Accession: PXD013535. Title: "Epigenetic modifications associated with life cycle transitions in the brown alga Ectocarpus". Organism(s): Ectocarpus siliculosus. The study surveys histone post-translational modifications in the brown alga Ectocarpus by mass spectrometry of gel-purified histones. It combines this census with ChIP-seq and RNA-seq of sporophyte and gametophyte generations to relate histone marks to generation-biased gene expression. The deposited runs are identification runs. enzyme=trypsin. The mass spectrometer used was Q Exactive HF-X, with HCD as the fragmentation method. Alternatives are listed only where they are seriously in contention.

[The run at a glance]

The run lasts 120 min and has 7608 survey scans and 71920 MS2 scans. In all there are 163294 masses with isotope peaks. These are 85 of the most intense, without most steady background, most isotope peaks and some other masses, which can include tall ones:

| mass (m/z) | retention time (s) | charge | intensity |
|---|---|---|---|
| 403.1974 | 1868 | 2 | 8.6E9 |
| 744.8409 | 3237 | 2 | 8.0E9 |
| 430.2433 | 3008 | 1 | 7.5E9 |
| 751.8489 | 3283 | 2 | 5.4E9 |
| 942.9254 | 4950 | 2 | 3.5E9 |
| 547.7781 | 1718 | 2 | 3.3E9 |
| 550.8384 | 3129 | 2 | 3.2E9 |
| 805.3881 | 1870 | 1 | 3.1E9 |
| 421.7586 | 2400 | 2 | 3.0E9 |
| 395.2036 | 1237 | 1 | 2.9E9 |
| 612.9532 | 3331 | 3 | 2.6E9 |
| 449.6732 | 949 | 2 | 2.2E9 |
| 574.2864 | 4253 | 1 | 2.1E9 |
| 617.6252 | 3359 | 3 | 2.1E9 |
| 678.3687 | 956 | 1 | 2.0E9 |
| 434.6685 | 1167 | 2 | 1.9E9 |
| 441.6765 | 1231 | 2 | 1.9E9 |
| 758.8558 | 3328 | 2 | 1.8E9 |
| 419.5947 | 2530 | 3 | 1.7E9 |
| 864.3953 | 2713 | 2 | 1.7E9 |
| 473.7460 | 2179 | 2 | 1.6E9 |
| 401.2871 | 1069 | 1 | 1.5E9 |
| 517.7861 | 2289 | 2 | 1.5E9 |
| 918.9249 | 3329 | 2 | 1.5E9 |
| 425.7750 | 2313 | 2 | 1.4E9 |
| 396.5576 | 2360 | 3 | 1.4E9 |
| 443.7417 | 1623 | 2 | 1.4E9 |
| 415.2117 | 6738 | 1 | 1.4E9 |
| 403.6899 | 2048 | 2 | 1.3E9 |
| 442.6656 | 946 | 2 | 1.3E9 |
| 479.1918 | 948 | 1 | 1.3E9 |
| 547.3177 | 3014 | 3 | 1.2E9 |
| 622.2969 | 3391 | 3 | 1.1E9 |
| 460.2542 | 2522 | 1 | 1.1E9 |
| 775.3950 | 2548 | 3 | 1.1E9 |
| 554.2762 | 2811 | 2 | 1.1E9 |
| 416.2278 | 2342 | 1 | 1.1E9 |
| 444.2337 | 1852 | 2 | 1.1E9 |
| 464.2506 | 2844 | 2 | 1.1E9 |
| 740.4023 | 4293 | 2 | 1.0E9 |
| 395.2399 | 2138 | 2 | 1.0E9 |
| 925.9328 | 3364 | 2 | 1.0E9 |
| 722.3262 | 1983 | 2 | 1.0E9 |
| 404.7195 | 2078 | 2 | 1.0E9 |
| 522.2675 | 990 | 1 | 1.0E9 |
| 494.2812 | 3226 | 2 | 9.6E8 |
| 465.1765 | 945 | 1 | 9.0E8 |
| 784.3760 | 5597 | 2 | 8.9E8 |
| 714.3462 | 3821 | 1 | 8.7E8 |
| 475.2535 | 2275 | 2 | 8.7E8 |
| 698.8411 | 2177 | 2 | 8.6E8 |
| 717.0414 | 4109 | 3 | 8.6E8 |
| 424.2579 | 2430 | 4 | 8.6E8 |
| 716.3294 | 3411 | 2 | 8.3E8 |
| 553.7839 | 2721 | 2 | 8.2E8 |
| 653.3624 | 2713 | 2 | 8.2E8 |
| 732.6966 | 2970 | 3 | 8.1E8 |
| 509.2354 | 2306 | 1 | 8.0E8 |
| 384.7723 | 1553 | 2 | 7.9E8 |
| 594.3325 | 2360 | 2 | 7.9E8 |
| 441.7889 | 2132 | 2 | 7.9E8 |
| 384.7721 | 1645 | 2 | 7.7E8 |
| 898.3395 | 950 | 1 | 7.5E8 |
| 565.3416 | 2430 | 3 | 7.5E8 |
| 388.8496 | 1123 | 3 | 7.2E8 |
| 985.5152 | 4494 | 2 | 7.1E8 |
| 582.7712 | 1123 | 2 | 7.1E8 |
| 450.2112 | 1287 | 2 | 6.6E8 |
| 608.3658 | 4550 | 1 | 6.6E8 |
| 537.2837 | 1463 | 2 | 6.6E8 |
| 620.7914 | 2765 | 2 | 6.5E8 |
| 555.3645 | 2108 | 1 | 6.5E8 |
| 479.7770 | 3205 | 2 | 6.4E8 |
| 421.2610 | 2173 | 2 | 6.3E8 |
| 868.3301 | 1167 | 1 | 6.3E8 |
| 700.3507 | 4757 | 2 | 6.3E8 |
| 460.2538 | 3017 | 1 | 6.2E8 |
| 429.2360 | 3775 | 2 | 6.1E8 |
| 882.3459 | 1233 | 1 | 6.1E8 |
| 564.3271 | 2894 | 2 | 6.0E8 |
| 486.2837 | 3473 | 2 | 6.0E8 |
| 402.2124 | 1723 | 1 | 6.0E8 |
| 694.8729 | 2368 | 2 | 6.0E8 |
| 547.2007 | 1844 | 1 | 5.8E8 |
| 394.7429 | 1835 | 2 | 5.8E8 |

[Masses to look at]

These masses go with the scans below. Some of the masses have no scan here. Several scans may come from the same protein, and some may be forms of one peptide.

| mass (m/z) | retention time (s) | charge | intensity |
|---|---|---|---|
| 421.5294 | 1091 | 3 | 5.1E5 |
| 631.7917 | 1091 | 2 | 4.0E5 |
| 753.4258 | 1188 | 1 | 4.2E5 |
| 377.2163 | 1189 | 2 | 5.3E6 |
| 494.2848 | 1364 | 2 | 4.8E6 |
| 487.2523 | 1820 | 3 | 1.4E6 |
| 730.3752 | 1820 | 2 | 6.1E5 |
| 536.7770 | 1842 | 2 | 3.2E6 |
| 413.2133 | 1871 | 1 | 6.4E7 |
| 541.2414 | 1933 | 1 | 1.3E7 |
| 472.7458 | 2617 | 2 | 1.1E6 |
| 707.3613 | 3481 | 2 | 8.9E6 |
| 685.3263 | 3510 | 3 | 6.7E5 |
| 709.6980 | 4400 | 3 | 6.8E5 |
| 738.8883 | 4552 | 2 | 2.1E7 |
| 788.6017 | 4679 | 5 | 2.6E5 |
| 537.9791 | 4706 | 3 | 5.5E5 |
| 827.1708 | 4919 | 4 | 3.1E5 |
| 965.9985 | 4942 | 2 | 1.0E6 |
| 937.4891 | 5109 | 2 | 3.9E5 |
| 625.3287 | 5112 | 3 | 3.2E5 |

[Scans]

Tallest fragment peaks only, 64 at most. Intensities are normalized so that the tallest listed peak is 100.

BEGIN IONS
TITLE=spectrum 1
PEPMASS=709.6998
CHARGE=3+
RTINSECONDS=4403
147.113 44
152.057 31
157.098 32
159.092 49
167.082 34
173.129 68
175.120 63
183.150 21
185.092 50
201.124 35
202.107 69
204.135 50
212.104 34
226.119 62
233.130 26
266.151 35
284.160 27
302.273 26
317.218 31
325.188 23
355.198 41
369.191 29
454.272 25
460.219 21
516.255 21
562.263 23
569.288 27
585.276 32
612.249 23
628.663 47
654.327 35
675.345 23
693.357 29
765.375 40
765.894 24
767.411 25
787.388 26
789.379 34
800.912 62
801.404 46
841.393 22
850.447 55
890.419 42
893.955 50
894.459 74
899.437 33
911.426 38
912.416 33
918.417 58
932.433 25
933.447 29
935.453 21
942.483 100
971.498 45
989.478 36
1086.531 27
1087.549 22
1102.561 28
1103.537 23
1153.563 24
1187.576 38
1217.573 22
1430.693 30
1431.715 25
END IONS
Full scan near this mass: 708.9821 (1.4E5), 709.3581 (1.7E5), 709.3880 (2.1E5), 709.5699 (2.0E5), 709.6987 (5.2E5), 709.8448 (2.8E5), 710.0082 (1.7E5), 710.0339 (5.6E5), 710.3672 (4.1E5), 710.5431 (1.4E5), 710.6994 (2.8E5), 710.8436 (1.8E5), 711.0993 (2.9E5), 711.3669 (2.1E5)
Candidate sequences:
1) GSVPSVAVDKTDGFLC[Carbamidomethyl]YLGK[Methyl] [fairly confident, 95%]
Source protein: C-CAP/cofactor C-like domain-containing protein (Esi_0124_0040, D7FIY2)
Fragment assignments:
  942.483 y17²⁺
  894.459 y16²⁺ M+1
  800.912 y14²⁺
  226.119 b3-H2O
  850.447 y15²⁺
  893.955 y16²⁺
  971.498 y8
  890.419 b17-NH3²⁺
  355.198 int(PSVA)
  1187.576 y10
  266.151 int(SVP-H2O)
  654.327 y5
  201.124 y2-NH3
  1430.693 y12
  1086.531 y9
  284.160 int(SVP)
  767.411 y6

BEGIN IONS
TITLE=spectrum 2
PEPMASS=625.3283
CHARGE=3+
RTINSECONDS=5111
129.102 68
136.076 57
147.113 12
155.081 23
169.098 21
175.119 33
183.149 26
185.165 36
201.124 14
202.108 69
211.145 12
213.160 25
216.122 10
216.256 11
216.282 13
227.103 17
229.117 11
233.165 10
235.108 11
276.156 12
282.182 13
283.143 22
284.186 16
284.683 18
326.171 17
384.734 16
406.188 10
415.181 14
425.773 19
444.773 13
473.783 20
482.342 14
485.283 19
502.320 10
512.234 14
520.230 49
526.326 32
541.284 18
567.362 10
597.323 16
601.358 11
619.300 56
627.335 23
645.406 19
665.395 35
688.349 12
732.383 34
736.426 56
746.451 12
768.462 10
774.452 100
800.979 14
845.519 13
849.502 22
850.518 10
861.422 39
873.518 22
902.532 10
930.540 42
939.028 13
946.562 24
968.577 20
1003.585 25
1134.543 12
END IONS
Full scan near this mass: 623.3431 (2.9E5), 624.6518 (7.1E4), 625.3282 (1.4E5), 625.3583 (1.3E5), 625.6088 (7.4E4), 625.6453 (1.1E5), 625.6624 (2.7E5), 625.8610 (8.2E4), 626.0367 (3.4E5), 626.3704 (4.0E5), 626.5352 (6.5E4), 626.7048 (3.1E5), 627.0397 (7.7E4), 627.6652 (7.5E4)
Candidate sequences:
1) VLLDDAISSVELVNCQR [confident, 99%]
Source protein: C-CAP/cofactor C-like domain-containing protein (Esi_0124_0040, D7FIY2)
Fragment assignments:
  619.300 y5
  520.230 y4
  861.422 y7
  185.165 a2
  732.383 y6
  175.119 y1
  213.160 b2
  627.335 b6
  415.181 int(LDDA)
  406.188 y3

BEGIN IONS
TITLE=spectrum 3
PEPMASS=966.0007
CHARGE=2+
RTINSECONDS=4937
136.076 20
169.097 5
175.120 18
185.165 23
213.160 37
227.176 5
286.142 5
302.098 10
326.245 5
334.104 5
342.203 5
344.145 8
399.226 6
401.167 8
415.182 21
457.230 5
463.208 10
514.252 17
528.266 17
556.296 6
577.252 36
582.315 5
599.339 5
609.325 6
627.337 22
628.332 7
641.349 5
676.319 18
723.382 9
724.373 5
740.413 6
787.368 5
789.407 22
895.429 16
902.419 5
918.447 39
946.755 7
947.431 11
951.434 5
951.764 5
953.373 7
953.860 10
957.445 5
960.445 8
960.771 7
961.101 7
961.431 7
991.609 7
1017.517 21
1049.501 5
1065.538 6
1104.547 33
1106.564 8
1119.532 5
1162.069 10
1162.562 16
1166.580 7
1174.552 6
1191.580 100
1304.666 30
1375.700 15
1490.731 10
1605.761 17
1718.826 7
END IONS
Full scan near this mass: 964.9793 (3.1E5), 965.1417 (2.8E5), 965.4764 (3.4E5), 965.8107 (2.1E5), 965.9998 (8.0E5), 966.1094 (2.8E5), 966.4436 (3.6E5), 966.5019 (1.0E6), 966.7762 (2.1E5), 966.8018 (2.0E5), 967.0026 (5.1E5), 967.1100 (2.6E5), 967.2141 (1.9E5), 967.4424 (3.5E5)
Relative to scan 2, this peptide measures about 57.02 Da heavier. Recurring here: scan 2's b2, b6 and y1. Moved by the same mass: that scan's y3 to 463.208, y4 to 577.252, y5 to 676.319, y6 to 789.407, y7 to 918.447.
Candidate sequences:
1) VLLDDAISSVELVNC[Carbamidomethyl]QR [confident, 99%]
Source protein: C-CAP/cofactor C-like domain-containing protein (Esi_0124_0040, D7FIY2)
Fragment assignments:
  1191.580 y10
  918.447 y7
  213.160 b2
  577.252 y4
  1104.547 y9
  1304.666 y11
  185.165 a2
  789.407 y6
  627.337 b6
  415.182 int(LDDA)
  1017.517 y8
  175.120 y1
  676.319 y5
  1605.761 y14
  1375.700 y12
  302.098 int(DDA)
  463.208 y3
  1490.731 y13
  344.145 int(LDD)
  1718.826 y15
  609.325 b6-H2O
  1174.552 y10-NH3
  556.296 b5
  740.413 b7
  599.339 a6
  457.230 int(LLDD)
  342.203 int(LLD)
  326.245 b3
  227.176 int(LL)

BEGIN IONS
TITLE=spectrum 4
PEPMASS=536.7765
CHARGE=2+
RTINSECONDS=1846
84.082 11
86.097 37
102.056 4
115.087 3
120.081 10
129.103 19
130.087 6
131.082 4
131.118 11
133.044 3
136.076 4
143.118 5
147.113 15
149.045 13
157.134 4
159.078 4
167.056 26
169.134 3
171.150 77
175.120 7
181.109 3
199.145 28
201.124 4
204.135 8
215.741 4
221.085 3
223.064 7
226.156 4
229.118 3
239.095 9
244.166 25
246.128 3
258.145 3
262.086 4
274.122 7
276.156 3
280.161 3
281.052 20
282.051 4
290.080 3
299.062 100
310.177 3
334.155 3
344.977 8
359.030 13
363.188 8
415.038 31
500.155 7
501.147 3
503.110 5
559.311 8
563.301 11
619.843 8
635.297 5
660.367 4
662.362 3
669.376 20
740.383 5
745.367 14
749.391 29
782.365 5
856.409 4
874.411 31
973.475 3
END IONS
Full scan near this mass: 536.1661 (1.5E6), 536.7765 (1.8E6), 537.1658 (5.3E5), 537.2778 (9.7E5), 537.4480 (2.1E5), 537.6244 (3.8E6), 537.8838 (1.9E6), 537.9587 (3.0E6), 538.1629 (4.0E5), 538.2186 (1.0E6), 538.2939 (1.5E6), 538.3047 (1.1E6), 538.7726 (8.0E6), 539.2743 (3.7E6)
Candidate sequences:
1) VVEGC[Carbamidomethyl]NGLPK [confident, 99%]
Source protein: Inositol 2-dehydrogenase (Esi_0249_0030, D7FTB5)
Fragment assignments:
  171.150 a2
  86.097 L/I immonium
  874.411 y8
  199.145 b2
  244.166 y2
  129.103 y1-H2O
  147.113 y1
  745.367 y7
  84.082 K-NH3 immonium
  130.087 y1-NH3
  226.156 y2-H2O
  102.056 E immonium
  973.475 y9
  133.044 C(cam) immonium
  310.177 b3-H2O

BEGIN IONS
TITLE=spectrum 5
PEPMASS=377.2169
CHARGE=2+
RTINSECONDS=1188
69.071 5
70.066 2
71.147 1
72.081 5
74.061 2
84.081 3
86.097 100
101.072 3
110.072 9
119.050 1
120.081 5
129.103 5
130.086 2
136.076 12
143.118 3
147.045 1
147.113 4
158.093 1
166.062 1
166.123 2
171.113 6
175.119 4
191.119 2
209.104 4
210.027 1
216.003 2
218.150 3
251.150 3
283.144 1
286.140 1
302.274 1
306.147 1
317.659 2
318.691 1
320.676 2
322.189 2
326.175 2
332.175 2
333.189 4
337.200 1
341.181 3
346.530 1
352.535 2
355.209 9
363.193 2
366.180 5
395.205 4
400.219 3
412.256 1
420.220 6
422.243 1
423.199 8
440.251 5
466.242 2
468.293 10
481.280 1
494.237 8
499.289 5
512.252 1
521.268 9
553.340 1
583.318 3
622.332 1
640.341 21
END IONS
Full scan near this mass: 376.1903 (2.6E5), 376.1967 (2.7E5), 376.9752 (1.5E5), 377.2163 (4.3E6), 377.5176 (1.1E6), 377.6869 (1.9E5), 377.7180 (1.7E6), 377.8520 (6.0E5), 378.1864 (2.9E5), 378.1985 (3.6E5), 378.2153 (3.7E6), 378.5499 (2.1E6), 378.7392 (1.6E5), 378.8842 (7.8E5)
Candidate sequences:
1) IGDIHAK [confident, 99%]
Source protein: Inositol 2-dehydrogenase (Esi_0249_0030, D7FTB5)
Fragment assignments:
  86.097 L/I immonium
  640.341 y6
  468.293 y4
  355.209 y3
  110.072 H immonium
  423.199 int(GDIH)
  171.113 b2
  366.180 int(DIH)
  129.103 y1-H2O
  209.104 int(HA)
  147.113 y1
  583.318 y5
  84.081 K-NH3 immonium
  143.118 a2
  218.150 y2
  251.150 int(IH)
  322.189 int(IHA)
  130.086 y1-NH3
  320.676 y6²⁺
  286.140 b3
  337.200 y3-H2O
  622.332 y6-H2O

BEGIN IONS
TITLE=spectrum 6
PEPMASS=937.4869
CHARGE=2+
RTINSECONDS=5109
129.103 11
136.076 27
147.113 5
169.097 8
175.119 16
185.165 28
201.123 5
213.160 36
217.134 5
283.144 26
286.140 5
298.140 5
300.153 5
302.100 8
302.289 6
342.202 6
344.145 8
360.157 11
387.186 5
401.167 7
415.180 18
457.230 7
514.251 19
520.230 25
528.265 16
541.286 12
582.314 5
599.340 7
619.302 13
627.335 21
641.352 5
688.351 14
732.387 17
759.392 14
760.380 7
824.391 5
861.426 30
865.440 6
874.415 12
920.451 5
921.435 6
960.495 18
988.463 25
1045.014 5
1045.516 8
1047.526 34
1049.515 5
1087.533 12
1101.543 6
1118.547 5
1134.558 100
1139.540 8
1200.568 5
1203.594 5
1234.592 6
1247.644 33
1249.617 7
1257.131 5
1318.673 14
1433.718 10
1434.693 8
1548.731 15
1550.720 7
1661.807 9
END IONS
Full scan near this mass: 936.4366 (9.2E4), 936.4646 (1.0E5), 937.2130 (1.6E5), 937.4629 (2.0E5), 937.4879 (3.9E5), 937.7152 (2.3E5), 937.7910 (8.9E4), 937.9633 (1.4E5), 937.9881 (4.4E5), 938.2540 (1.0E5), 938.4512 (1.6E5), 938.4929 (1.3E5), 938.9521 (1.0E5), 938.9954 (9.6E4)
Same neutral mass as scan 2, at another charge and at about the same time. Recurring here: scan 2's b2, b6, y1, y4, y5, y6 and y7.
Candidate sequences:
1) VLLDDAISSVELVNCQR [confident, 99%]
Source protein: C-CAP/cofactor C-like domain-containing protein (Esi_0124_0040, D7FIY2)
Fragment assignments:
  1134.558 y10
  213.160 b2
  1047.526 y9
  1247.644 y11
  861.426 y7
  185.165 a2
  520.230 y4
  627.335 b6
  415.180 int(LDDA)
  960.495 y8
  732.387 y6
  175.119 y1
  1548.731 y14
  1318.673 y12
  619.302 y5
  1433.718 y13
  1661.807 y15
  344.145 int(LDD)
  302.100 int(DDA)
  599.340 a6
  457.230 int(LLDD)
  342.202 int(LLD)
  201.123 int(IS)
  387.186 int(DAIS)

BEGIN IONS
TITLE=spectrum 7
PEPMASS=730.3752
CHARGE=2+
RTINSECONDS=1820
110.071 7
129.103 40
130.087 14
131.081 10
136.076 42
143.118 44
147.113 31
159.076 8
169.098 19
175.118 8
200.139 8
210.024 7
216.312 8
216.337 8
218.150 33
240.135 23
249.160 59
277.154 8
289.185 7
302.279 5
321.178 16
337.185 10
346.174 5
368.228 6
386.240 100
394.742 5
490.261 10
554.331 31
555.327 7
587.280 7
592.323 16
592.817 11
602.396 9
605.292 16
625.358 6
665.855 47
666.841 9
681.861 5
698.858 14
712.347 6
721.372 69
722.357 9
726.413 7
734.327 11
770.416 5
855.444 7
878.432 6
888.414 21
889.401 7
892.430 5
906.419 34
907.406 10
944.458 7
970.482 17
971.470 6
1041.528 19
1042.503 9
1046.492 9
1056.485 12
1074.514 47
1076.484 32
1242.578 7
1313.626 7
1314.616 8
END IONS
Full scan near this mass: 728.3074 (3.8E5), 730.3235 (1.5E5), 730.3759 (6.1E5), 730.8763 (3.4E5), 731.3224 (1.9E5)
Candidate sequences:
1) EFK[Methyl]ADETAPAPAAK [confident, 99%]
Source protein: C-CAP/cofactor C-like domain-containing protein (Esi_0124_0040, D7FIY2)
Fragment assignments:
  386.240 y4
  721.372 parent-H2O²⁺
  1074.514 b10
  665.855 y13²⁺
  129.103 y1-H2O
  906.419 b8
  218.150 y2
  554.331 y6
  147.113 y1
  240.135 int(APA)
  888.414 b8-H2O
  169.098 int(AP)
  1041.528 y11
  970.482 y10
  592.323 y12²⁺
  605.292 b5
  130.087 y1-NH3
  1056.485 b10-H2O
  734.327 b6
  490.261 b4
  337.185 int(APAP)
  200.139 y2-H2O
  1242.578 b12
  726.413 y8
  289.185 y3
  855.444 y9
  889.401 b8-NH3
  1313.626 b13
  587.280 b5-H2O
  625.358 y7
  368.228 y4-H2O

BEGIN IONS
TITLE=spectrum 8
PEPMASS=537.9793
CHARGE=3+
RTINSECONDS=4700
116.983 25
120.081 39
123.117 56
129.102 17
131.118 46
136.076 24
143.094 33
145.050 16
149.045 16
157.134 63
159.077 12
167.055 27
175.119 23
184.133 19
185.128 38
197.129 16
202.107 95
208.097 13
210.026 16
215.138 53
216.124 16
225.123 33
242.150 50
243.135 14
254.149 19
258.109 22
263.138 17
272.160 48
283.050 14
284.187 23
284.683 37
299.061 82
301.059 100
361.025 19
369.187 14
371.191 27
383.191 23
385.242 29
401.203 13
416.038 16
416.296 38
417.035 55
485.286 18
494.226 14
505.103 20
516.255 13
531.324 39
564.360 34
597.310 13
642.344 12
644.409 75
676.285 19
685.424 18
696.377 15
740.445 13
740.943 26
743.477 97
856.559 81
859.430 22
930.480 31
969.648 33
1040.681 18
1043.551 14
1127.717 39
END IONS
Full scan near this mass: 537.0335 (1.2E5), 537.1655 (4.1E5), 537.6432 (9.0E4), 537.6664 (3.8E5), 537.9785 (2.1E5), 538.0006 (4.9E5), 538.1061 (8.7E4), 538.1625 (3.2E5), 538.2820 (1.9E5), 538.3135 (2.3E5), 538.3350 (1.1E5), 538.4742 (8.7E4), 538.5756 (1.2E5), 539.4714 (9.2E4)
Candidate sequences:
1) ALLTGLLAYVQANHK [fairly confident, 90%]
Source protein: C-CAP/cofactor C-like domain-containing protein (Esi_0124_0040, D7FIY2)
Fragment assignments:
  157.134 a2
  185.128 b2
  930.480 y8
  136.076 Y immonium
  859.430 y7
  129.102 y1-H2O
  696.377 y6
  1043.551 y9
  597.310 y5
Further peaks fit a co-eluting peptide: IQEISALLVIDKLR/3 at m/z 537.67, with y1 175.119, b2 242.150, b3 371.191, y3 416.296, y4 531.324, b6 642.344, y5 644.409, y6 743.477, y7 856.559, y8 969.648, y9 1040.681, y10 1127.717

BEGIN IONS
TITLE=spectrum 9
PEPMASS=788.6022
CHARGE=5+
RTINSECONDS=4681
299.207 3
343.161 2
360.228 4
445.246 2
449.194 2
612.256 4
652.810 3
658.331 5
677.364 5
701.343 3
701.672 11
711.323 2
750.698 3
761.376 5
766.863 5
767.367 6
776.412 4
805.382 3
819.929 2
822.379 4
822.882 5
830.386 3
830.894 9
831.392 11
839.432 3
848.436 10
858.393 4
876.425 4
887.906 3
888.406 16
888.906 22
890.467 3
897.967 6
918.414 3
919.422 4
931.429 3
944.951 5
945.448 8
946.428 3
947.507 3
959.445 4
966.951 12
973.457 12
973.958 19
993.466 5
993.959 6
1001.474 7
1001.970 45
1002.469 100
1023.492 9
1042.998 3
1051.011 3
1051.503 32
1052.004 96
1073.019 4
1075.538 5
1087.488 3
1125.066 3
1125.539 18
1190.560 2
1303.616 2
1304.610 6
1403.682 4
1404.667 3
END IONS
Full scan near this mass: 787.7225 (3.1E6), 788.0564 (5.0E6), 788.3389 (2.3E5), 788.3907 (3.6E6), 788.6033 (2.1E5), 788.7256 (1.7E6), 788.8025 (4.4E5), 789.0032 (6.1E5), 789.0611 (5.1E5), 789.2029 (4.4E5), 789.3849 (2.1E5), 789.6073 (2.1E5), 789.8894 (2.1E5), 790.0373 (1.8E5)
Candidate sequences:
1) FYKDWKEMVHDPEVGAIVVGSPTPFHAEQIIEAAK [tentative, 60%]
2) something else [tentative, 40%]
Source protein: Inositol 2-dehydrogenase (Esi_0249_0030, D7FTB5), if the peptide is right
Fragment assignments:
  966.951 b16²⁺
  848.436 y16²⁺
  1023.492 b17²⁺
  897.967 y17²⁺
  677.364 y12²⁺
  776.412 y14²⁺
  1073.019 b18²⁺
  931.429 b15²⁺
  839.432 y16-H2O²⁺
  947.507 y18²⁺
  819.929 y15²⁺

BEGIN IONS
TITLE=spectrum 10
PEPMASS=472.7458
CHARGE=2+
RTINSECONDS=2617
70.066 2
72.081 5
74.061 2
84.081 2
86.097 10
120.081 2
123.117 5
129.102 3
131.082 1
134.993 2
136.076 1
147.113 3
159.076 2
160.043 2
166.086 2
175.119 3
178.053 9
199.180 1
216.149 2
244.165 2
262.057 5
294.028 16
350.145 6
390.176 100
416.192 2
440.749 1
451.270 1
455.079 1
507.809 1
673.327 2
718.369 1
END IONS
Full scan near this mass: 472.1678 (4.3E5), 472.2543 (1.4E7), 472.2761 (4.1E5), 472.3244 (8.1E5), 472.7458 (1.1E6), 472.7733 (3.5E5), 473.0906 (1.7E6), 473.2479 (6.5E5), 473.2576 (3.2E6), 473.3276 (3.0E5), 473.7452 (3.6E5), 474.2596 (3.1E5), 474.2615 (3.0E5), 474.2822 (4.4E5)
Candidate sequences:
1) TGLEWNPK [fairly confident, 90%]
Source protein: C-CAP/cofactor C-like domain-containing protein (Esi_0124_0040, D7FIY2)
Fragment assignments:
  86.097 L/I immonium
  129.102 y1-H2O
  147.113 y1
  70.066 P immonium
  244.165 y2
  84.081 K-NH3 immonium
  159.076 b2
  673.327 y5
  74.061 a1
  131.082 a2

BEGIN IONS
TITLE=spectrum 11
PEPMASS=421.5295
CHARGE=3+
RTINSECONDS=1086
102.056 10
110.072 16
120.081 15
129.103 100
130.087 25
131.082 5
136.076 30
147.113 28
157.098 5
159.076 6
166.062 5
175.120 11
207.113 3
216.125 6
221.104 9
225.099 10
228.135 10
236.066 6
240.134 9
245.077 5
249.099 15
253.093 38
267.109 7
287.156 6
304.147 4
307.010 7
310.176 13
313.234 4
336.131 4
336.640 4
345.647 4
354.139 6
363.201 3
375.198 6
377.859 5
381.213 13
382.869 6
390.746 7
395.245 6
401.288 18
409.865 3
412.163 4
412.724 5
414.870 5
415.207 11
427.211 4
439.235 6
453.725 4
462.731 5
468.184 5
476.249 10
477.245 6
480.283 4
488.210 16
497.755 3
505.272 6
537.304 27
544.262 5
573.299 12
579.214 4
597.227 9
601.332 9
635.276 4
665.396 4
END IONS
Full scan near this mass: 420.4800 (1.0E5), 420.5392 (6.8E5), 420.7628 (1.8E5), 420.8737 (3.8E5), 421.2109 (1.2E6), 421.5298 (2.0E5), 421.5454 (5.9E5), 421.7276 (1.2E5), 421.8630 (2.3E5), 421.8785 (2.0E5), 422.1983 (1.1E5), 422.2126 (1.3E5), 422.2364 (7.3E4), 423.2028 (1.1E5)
Candidate sequences:
1) TRDDFENHTK [fairly confident, 90%]
Source protein: C-CAP/cofactor C-like domain-containing protein (Esi_0124_0040, D7FIY2)
Fragment assignments:
  129.103 y1-H2O
  147.113 y1
  130.087 y1-NH3
  110.072 H immonium
  488.210 b4
  120.081 F immonium
  102.056 E immonium
  635.276 b5

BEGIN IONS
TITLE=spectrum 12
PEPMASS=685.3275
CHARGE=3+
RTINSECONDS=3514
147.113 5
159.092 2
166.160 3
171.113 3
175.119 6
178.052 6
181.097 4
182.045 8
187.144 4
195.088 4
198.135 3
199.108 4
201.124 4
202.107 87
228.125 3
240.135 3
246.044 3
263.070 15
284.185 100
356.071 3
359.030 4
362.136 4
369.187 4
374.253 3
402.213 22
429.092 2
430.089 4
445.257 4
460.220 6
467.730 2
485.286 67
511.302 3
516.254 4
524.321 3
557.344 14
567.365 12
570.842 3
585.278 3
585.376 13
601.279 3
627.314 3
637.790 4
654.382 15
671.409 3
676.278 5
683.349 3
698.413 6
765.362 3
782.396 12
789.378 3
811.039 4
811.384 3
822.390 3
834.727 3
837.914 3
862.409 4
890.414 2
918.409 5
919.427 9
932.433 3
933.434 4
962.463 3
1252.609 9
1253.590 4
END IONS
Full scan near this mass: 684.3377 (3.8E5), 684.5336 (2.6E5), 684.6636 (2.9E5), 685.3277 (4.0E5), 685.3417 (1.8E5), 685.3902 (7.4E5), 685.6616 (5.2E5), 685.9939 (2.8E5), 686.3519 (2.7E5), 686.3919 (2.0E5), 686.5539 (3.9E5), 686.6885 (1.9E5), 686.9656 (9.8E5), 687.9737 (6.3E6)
Candidate sequences:
1) DM[Oxidation]VEPTIGGSDYWANKVR [fairly confident, 90%]
Source protein: C-CAP/cofactor C-like domain-containing protein (Esi_0124_0040, D7FIY2)
Fragment assignments:
  263.070 b2
  782.396 y14²⁺
  1252.609 y11
  175.119 y1
  362.136 b3
  837.914 y15-H2O²⁺
  683.349 y12²⁺
  159.092 W immonium

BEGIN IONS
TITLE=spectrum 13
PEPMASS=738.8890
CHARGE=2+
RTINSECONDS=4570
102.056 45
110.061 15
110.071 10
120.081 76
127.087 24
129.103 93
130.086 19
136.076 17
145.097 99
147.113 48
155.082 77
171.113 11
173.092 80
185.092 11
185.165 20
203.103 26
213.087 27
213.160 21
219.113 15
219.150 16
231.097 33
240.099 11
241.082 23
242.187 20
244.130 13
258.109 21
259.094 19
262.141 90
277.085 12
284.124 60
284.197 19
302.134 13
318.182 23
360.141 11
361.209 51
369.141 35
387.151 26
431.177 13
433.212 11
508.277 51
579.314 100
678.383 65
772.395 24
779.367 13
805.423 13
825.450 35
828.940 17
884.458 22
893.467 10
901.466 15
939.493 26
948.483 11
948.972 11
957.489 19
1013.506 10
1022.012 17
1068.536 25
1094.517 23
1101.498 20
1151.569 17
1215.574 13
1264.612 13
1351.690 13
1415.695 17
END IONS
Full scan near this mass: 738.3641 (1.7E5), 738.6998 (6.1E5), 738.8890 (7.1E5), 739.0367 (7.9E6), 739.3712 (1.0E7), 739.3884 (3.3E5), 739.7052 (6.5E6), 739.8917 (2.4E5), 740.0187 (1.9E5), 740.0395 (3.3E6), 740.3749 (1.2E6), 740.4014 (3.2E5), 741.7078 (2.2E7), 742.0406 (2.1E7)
Candidate sequences:
1) LVAVSDIFEEAGAR [fairly confident, 90%]
Source protein: Inositol 2-dehydrogenase (Esi_0249_0030, D7FTB5)
Fragment assignments:
  120.081 F immonium
  102.056 E immonium
  1094.517 y10
  213.160 b2
  185.165 a2
  284.197 b3
  1264.612 y12
  779.367 y7
Further peaks fit a co-eluting peptide: ATEEQLKTVM[Oxidation]ENFVAFVDK/3 at m/z 739.04, with y1 147.113, b2 173.092, y2 262.141, b3 302.134, y3 361.209, b4 431.177, y4 508.277, y5 579.314, y6 678.383, y7 825.450, b8 901.466, y8 939.493, y9 1068.536, y10 1215.574, y12 1415.695

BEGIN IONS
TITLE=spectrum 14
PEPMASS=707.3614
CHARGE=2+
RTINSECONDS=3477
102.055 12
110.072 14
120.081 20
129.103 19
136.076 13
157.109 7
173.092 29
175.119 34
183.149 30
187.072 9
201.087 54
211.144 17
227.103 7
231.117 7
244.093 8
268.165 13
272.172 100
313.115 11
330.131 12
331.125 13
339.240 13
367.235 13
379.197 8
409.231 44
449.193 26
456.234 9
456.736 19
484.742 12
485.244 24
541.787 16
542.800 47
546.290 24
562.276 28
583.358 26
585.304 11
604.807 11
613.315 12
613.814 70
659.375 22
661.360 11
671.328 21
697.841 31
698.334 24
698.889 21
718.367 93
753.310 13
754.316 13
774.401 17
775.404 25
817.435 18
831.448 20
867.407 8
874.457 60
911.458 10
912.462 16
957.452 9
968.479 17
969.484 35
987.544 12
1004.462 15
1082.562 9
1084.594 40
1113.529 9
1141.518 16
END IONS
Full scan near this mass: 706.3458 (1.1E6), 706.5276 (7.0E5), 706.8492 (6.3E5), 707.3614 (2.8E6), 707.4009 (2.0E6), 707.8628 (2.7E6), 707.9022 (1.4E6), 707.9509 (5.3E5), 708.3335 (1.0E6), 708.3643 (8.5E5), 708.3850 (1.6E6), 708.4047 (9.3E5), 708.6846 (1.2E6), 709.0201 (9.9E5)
Candidate sequences:
1) AEEPLGVGVIGC[Carbamidomethyl]GR [confident, 99%]
Source protein: Inositol 2-dehydrogenase (Esi_0249_0030, D7FTB5)
Fragment assignments:
  718.367 y7
  874.457 y9
  201.087 b2
  542.800 y11²⁺
  1084.594 y11
  175.119 y1
  173.092 a2
  562.276 y5
  449.193 y4
  817.435 y8
  268.165 int(PLG)
  367.235 int(PLGV)
  330.131 b3
  987.544 y10
  102.055 E immonium
  157.109 y1-H2O

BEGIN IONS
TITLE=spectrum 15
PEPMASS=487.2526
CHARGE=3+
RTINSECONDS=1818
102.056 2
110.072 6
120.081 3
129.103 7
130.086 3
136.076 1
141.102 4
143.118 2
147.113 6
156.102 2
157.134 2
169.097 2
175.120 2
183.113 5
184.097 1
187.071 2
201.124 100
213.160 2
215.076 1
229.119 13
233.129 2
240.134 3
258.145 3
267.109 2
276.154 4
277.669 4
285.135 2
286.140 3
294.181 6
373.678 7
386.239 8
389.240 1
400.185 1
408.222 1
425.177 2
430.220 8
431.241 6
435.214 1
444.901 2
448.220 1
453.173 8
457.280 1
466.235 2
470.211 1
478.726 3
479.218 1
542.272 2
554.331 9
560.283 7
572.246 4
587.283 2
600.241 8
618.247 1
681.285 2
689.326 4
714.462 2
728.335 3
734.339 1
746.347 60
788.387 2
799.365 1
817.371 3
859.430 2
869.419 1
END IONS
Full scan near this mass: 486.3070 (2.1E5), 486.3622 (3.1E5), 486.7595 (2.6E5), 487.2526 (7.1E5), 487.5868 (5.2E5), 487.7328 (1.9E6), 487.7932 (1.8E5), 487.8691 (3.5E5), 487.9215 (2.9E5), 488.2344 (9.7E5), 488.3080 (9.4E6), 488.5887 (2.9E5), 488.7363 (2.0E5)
Same neutral mass as scan 7, at another charge and at about the same time. Shared peaks include that scan's b6, y1, y4 and y6.
Candidate sequences:
1) EFK[Methyl]ADETAPAPAAK [fairly confident, 90%]
Source protein: C-CAP/cofactor C-like domain-containing protein (Esi_0124_0040, D7FIY2)
Fragment assignments:
  201.124 y2-NH3
  554.331 y6
  386.239 y4
  129.103 y1-H2O
  147.113 y1
  277.669 y6²⁺
  120.081 F immonium
  817.371 b7-H2O
  240.134 int(APA)
  130.086 y1-NH3
  587.283 b5-H2O
  102.056 a1
  734.339 b6
  408.222 int(PAPAA)
  457.280 y5
Further peaks fit a co-eluting peptide: DLGEEHFK/2 at m/z 487.73, with b2 229.119, b3 286.140, y2 294.181, y3 431.241, y4 560.283, b6 681.285, y5 689.326, y6 746.347, y7 859.430

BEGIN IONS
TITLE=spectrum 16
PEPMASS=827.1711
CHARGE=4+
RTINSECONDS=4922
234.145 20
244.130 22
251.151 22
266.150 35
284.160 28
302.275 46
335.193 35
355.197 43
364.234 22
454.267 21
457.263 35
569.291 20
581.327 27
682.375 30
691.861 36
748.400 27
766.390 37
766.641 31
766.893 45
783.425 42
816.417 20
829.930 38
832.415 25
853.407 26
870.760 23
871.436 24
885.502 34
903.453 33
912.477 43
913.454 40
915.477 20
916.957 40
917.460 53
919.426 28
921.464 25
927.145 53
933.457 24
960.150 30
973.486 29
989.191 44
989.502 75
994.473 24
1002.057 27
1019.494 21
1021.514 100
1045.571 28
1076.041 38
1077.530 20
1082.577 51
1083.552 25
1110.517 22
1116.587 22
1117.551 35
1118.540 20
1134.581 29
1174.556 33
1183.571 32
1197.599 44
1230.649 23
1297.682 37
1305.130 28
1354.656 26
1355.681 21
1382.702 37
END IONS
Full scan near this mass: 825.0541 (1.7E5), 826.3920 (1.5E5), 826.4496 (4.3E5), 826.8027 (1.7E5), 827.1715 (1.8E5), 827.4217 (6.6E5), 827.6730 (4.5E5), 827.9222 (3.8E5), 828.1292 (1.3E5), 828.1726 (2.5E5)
Candidate sequences:
1) GSVPSVAVDK[Methyl]TDGFLC[Carbamidomethyl]YLGKDGLETTFVTSK [fairly confident, 95%]
Source protein: C-CAP/cofactor C-like domain-containing protein (Esi_0124_0040, D7FIY2)
Fragment assignments:
  1021.514 y28³⁺
  927.145 y25³⁺
  1082.577 y10
  1197.599 y11
  355.197 int(PSVA)
  912.477 y8
  783.425 y7
  829.930 y15²⁺
  766.390 y7-NH3
  1382.702 y13
  691.861 y13²⁺
  266.150 int(SVP-H2O)
  335.193 y3
  1117.551 y20-NH3²⁺
  903.453 y24³⁺
  960.150 y26³⁺
  682.375 y6
  284.160 int(SVP)
  1305.130 y23²⁺
  581.327 y5
  748.400 y14²⁺
  1354.656 y24²⁺
  1083.552 y30³⁺
  244.130 b3
  454.267 int(PSVAV)
  569.291 int(PSVAVD)
  234.145 y2

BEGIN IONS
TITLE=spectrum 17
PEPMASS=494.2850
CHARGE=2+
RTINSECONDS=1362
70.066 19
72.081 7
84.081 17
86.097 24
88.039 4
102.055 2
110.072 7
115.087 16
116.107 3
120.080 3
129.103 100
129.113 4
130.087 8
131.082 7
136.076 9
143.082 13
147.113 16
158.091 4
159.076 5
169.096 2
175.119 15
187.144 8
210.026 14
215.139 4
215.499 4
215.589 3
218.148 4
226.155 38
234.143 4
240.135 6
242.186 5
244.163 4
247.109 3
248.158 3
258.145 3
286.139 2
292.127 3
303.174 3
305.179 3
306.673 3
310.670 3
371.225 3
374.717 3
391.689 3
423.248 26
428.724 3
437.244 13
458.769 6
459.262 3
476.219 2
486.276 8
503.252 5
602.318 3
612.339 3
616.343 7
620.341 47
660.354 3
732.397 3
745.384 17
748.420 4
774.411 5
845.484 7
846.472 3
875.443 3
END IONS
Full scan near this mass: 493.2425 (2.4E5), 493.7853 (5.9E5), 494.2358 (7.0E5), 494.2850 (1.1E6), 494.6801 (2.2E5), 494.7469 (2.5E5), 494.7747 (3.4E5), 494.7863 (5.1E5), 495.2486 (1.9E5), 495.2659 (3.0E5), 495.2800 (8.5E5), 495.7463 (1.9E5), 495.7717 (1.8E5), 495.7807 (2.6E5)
Candidate sequences:
1) AAPKPFASAK [confident, 99%]
Source protein: C-CAP/cofactor C-like domain-containing protein (Esi_0124_0040, D7FIY2)
Fragment assignments:
  129.103 y1-H2O
  620.341 y6
  423.248 y8²⁺
  70.066 P immonium
  84.081 K-NH3 immonium
  115.087 a2
  147.113 y1
  143.082 b2
  130.087 y1-NH3
  845.484 y8
  458.769 y9²⁺
  240.135 b3
  218.148 y2
  374.717 y7²⁺
  612.339 b6
  120.080 F immonium
  602.318 y6-H2O
  306.673 b6²⁺
  305.179 y3
  310.670 y6²⁺
Further peaks fit a co-eluting peptide: IKELAEGAR/2 at m/z 493.79, with y1 175.119, b2 242.186, y3 303.174, b3 371.225, y5 503.252, y6 616.343, y7 745.384

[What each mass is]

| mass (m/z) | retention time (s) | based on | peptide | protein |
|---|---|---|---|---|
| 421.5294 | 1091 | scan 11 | TRDDFENHTK | C-CAP/cofactor C-like domain-containing protein (D7FIY2) |
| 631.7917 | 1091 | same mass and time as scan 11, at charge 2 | TRDDFENHTK | C-CAP/cofactor C-like domain-containing protein (D7FIY2) |
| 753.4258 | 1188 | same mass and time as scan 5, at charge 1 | IGDIHAK | Inositol 2-dehydrogenase (D7FTB5) |
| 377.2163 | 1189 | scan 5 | IGDIHAK | Inositol 2-dehydrogenase (D7FTB5) |
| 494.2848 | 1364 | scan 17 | AAPKPFASAK | C-CAP/cofactor C-like domain-containing protein (D7FIY2) |
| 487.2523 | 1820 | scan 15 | EFK[Methyl]ADETAPAPAAK | C-CAP/cofactor C-like domain-containing protein (D7FIY2) |
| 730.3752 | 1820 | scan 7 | EFK[Methyl]ADETAPAPAAK | C-CAP/cofactor C-like domain-containing protein (D7FIY2) |
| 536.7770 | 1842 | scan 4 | VVEGC[Carbamidomethyl]NGLPK | Inositol 2-dehydrogenase (D7FTB5) |
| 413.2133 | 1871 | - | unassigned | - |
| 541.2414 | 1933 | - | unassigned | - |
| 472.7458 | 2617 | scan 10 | TGLEWNPK | C-CAP/cofactor C-like domain-containing protein (D7FIY2) |
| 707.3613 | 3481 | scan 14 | AEEPLGVGVIGC[Carbamidomethyl]GR | Inositol 2-dehydrogenase (D7FTB5) |
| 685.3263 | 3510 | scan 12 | DM[Oxidation]VEPTIGGSDYWANKVR | C-CAP/cofactor C-like domain-containing protein (D7FIY2) |
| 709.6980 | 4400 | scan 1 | GSVPSVAVDKTDGFLC[Carbamidomethyl]YLGK[Methyl] | C-CAP/cofactor C-like domain-containing protein (D7FIY2) |
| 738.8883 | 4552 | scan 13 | LVAVSDIFEEAGAR | Inositol 2-dehydrogenase (D7FTB5) |
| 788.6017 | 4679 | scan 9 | FYKDWKEMVHDPEVGAIVVGSPTPFHAEQIIEAAK (uncertain) | Inositol 2-dehydrogenase (D7FTB5), if the peptide is right |
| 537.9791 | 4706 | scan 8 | ALLTGLLAYVQANHK | C-CAP/cofactor C-like domain-containing protein (D7FIY2) |
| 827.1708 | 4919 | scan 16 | GSVPSVAVDK[Methyl]TDGFLC[Carbamidomethyl]YLGKDGLETTFVTSK | C-CAP/cofactor C-like domain-containing protein (D7FIY2) |
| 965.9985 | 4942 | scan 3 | VLLDDAISSVELVNC[Carbamidomethyl]QR | C-CAP/cofactor C-like domain-containing protein (D7FIY2) |
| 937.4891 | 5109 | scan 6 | VLLDDAISSVELVNCQR | C-CAP/cofactor C-like domain-containing protein (D7FIY2) |
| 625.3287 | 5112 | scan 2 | VLLDDAISSVELVNCQR | C-CAP/cofactor C-like domain-containing protein (D7FIY2) |

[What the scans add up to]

- Scans 1, 2, 3, 6, 7, 8, 10, 11, 12, 15, 16 and 17: 9 peptides of C-CAP/cofactor C-like domain-containing protein (Esi_0124_0040, D7FIY2). These scans cover residues 95-104, 127-144, 163-185, 250-273, 343-359 and 366-396 of its 443 residues.
- Scans 4, 5, 13 and 14: 4 peptides of Inositol 2-dehydrogenase (Esi_0249_0030, D7FTB5). These scans cover residues 47-67 and 78-101 of its 391 residues. Scan 9 may belong here too.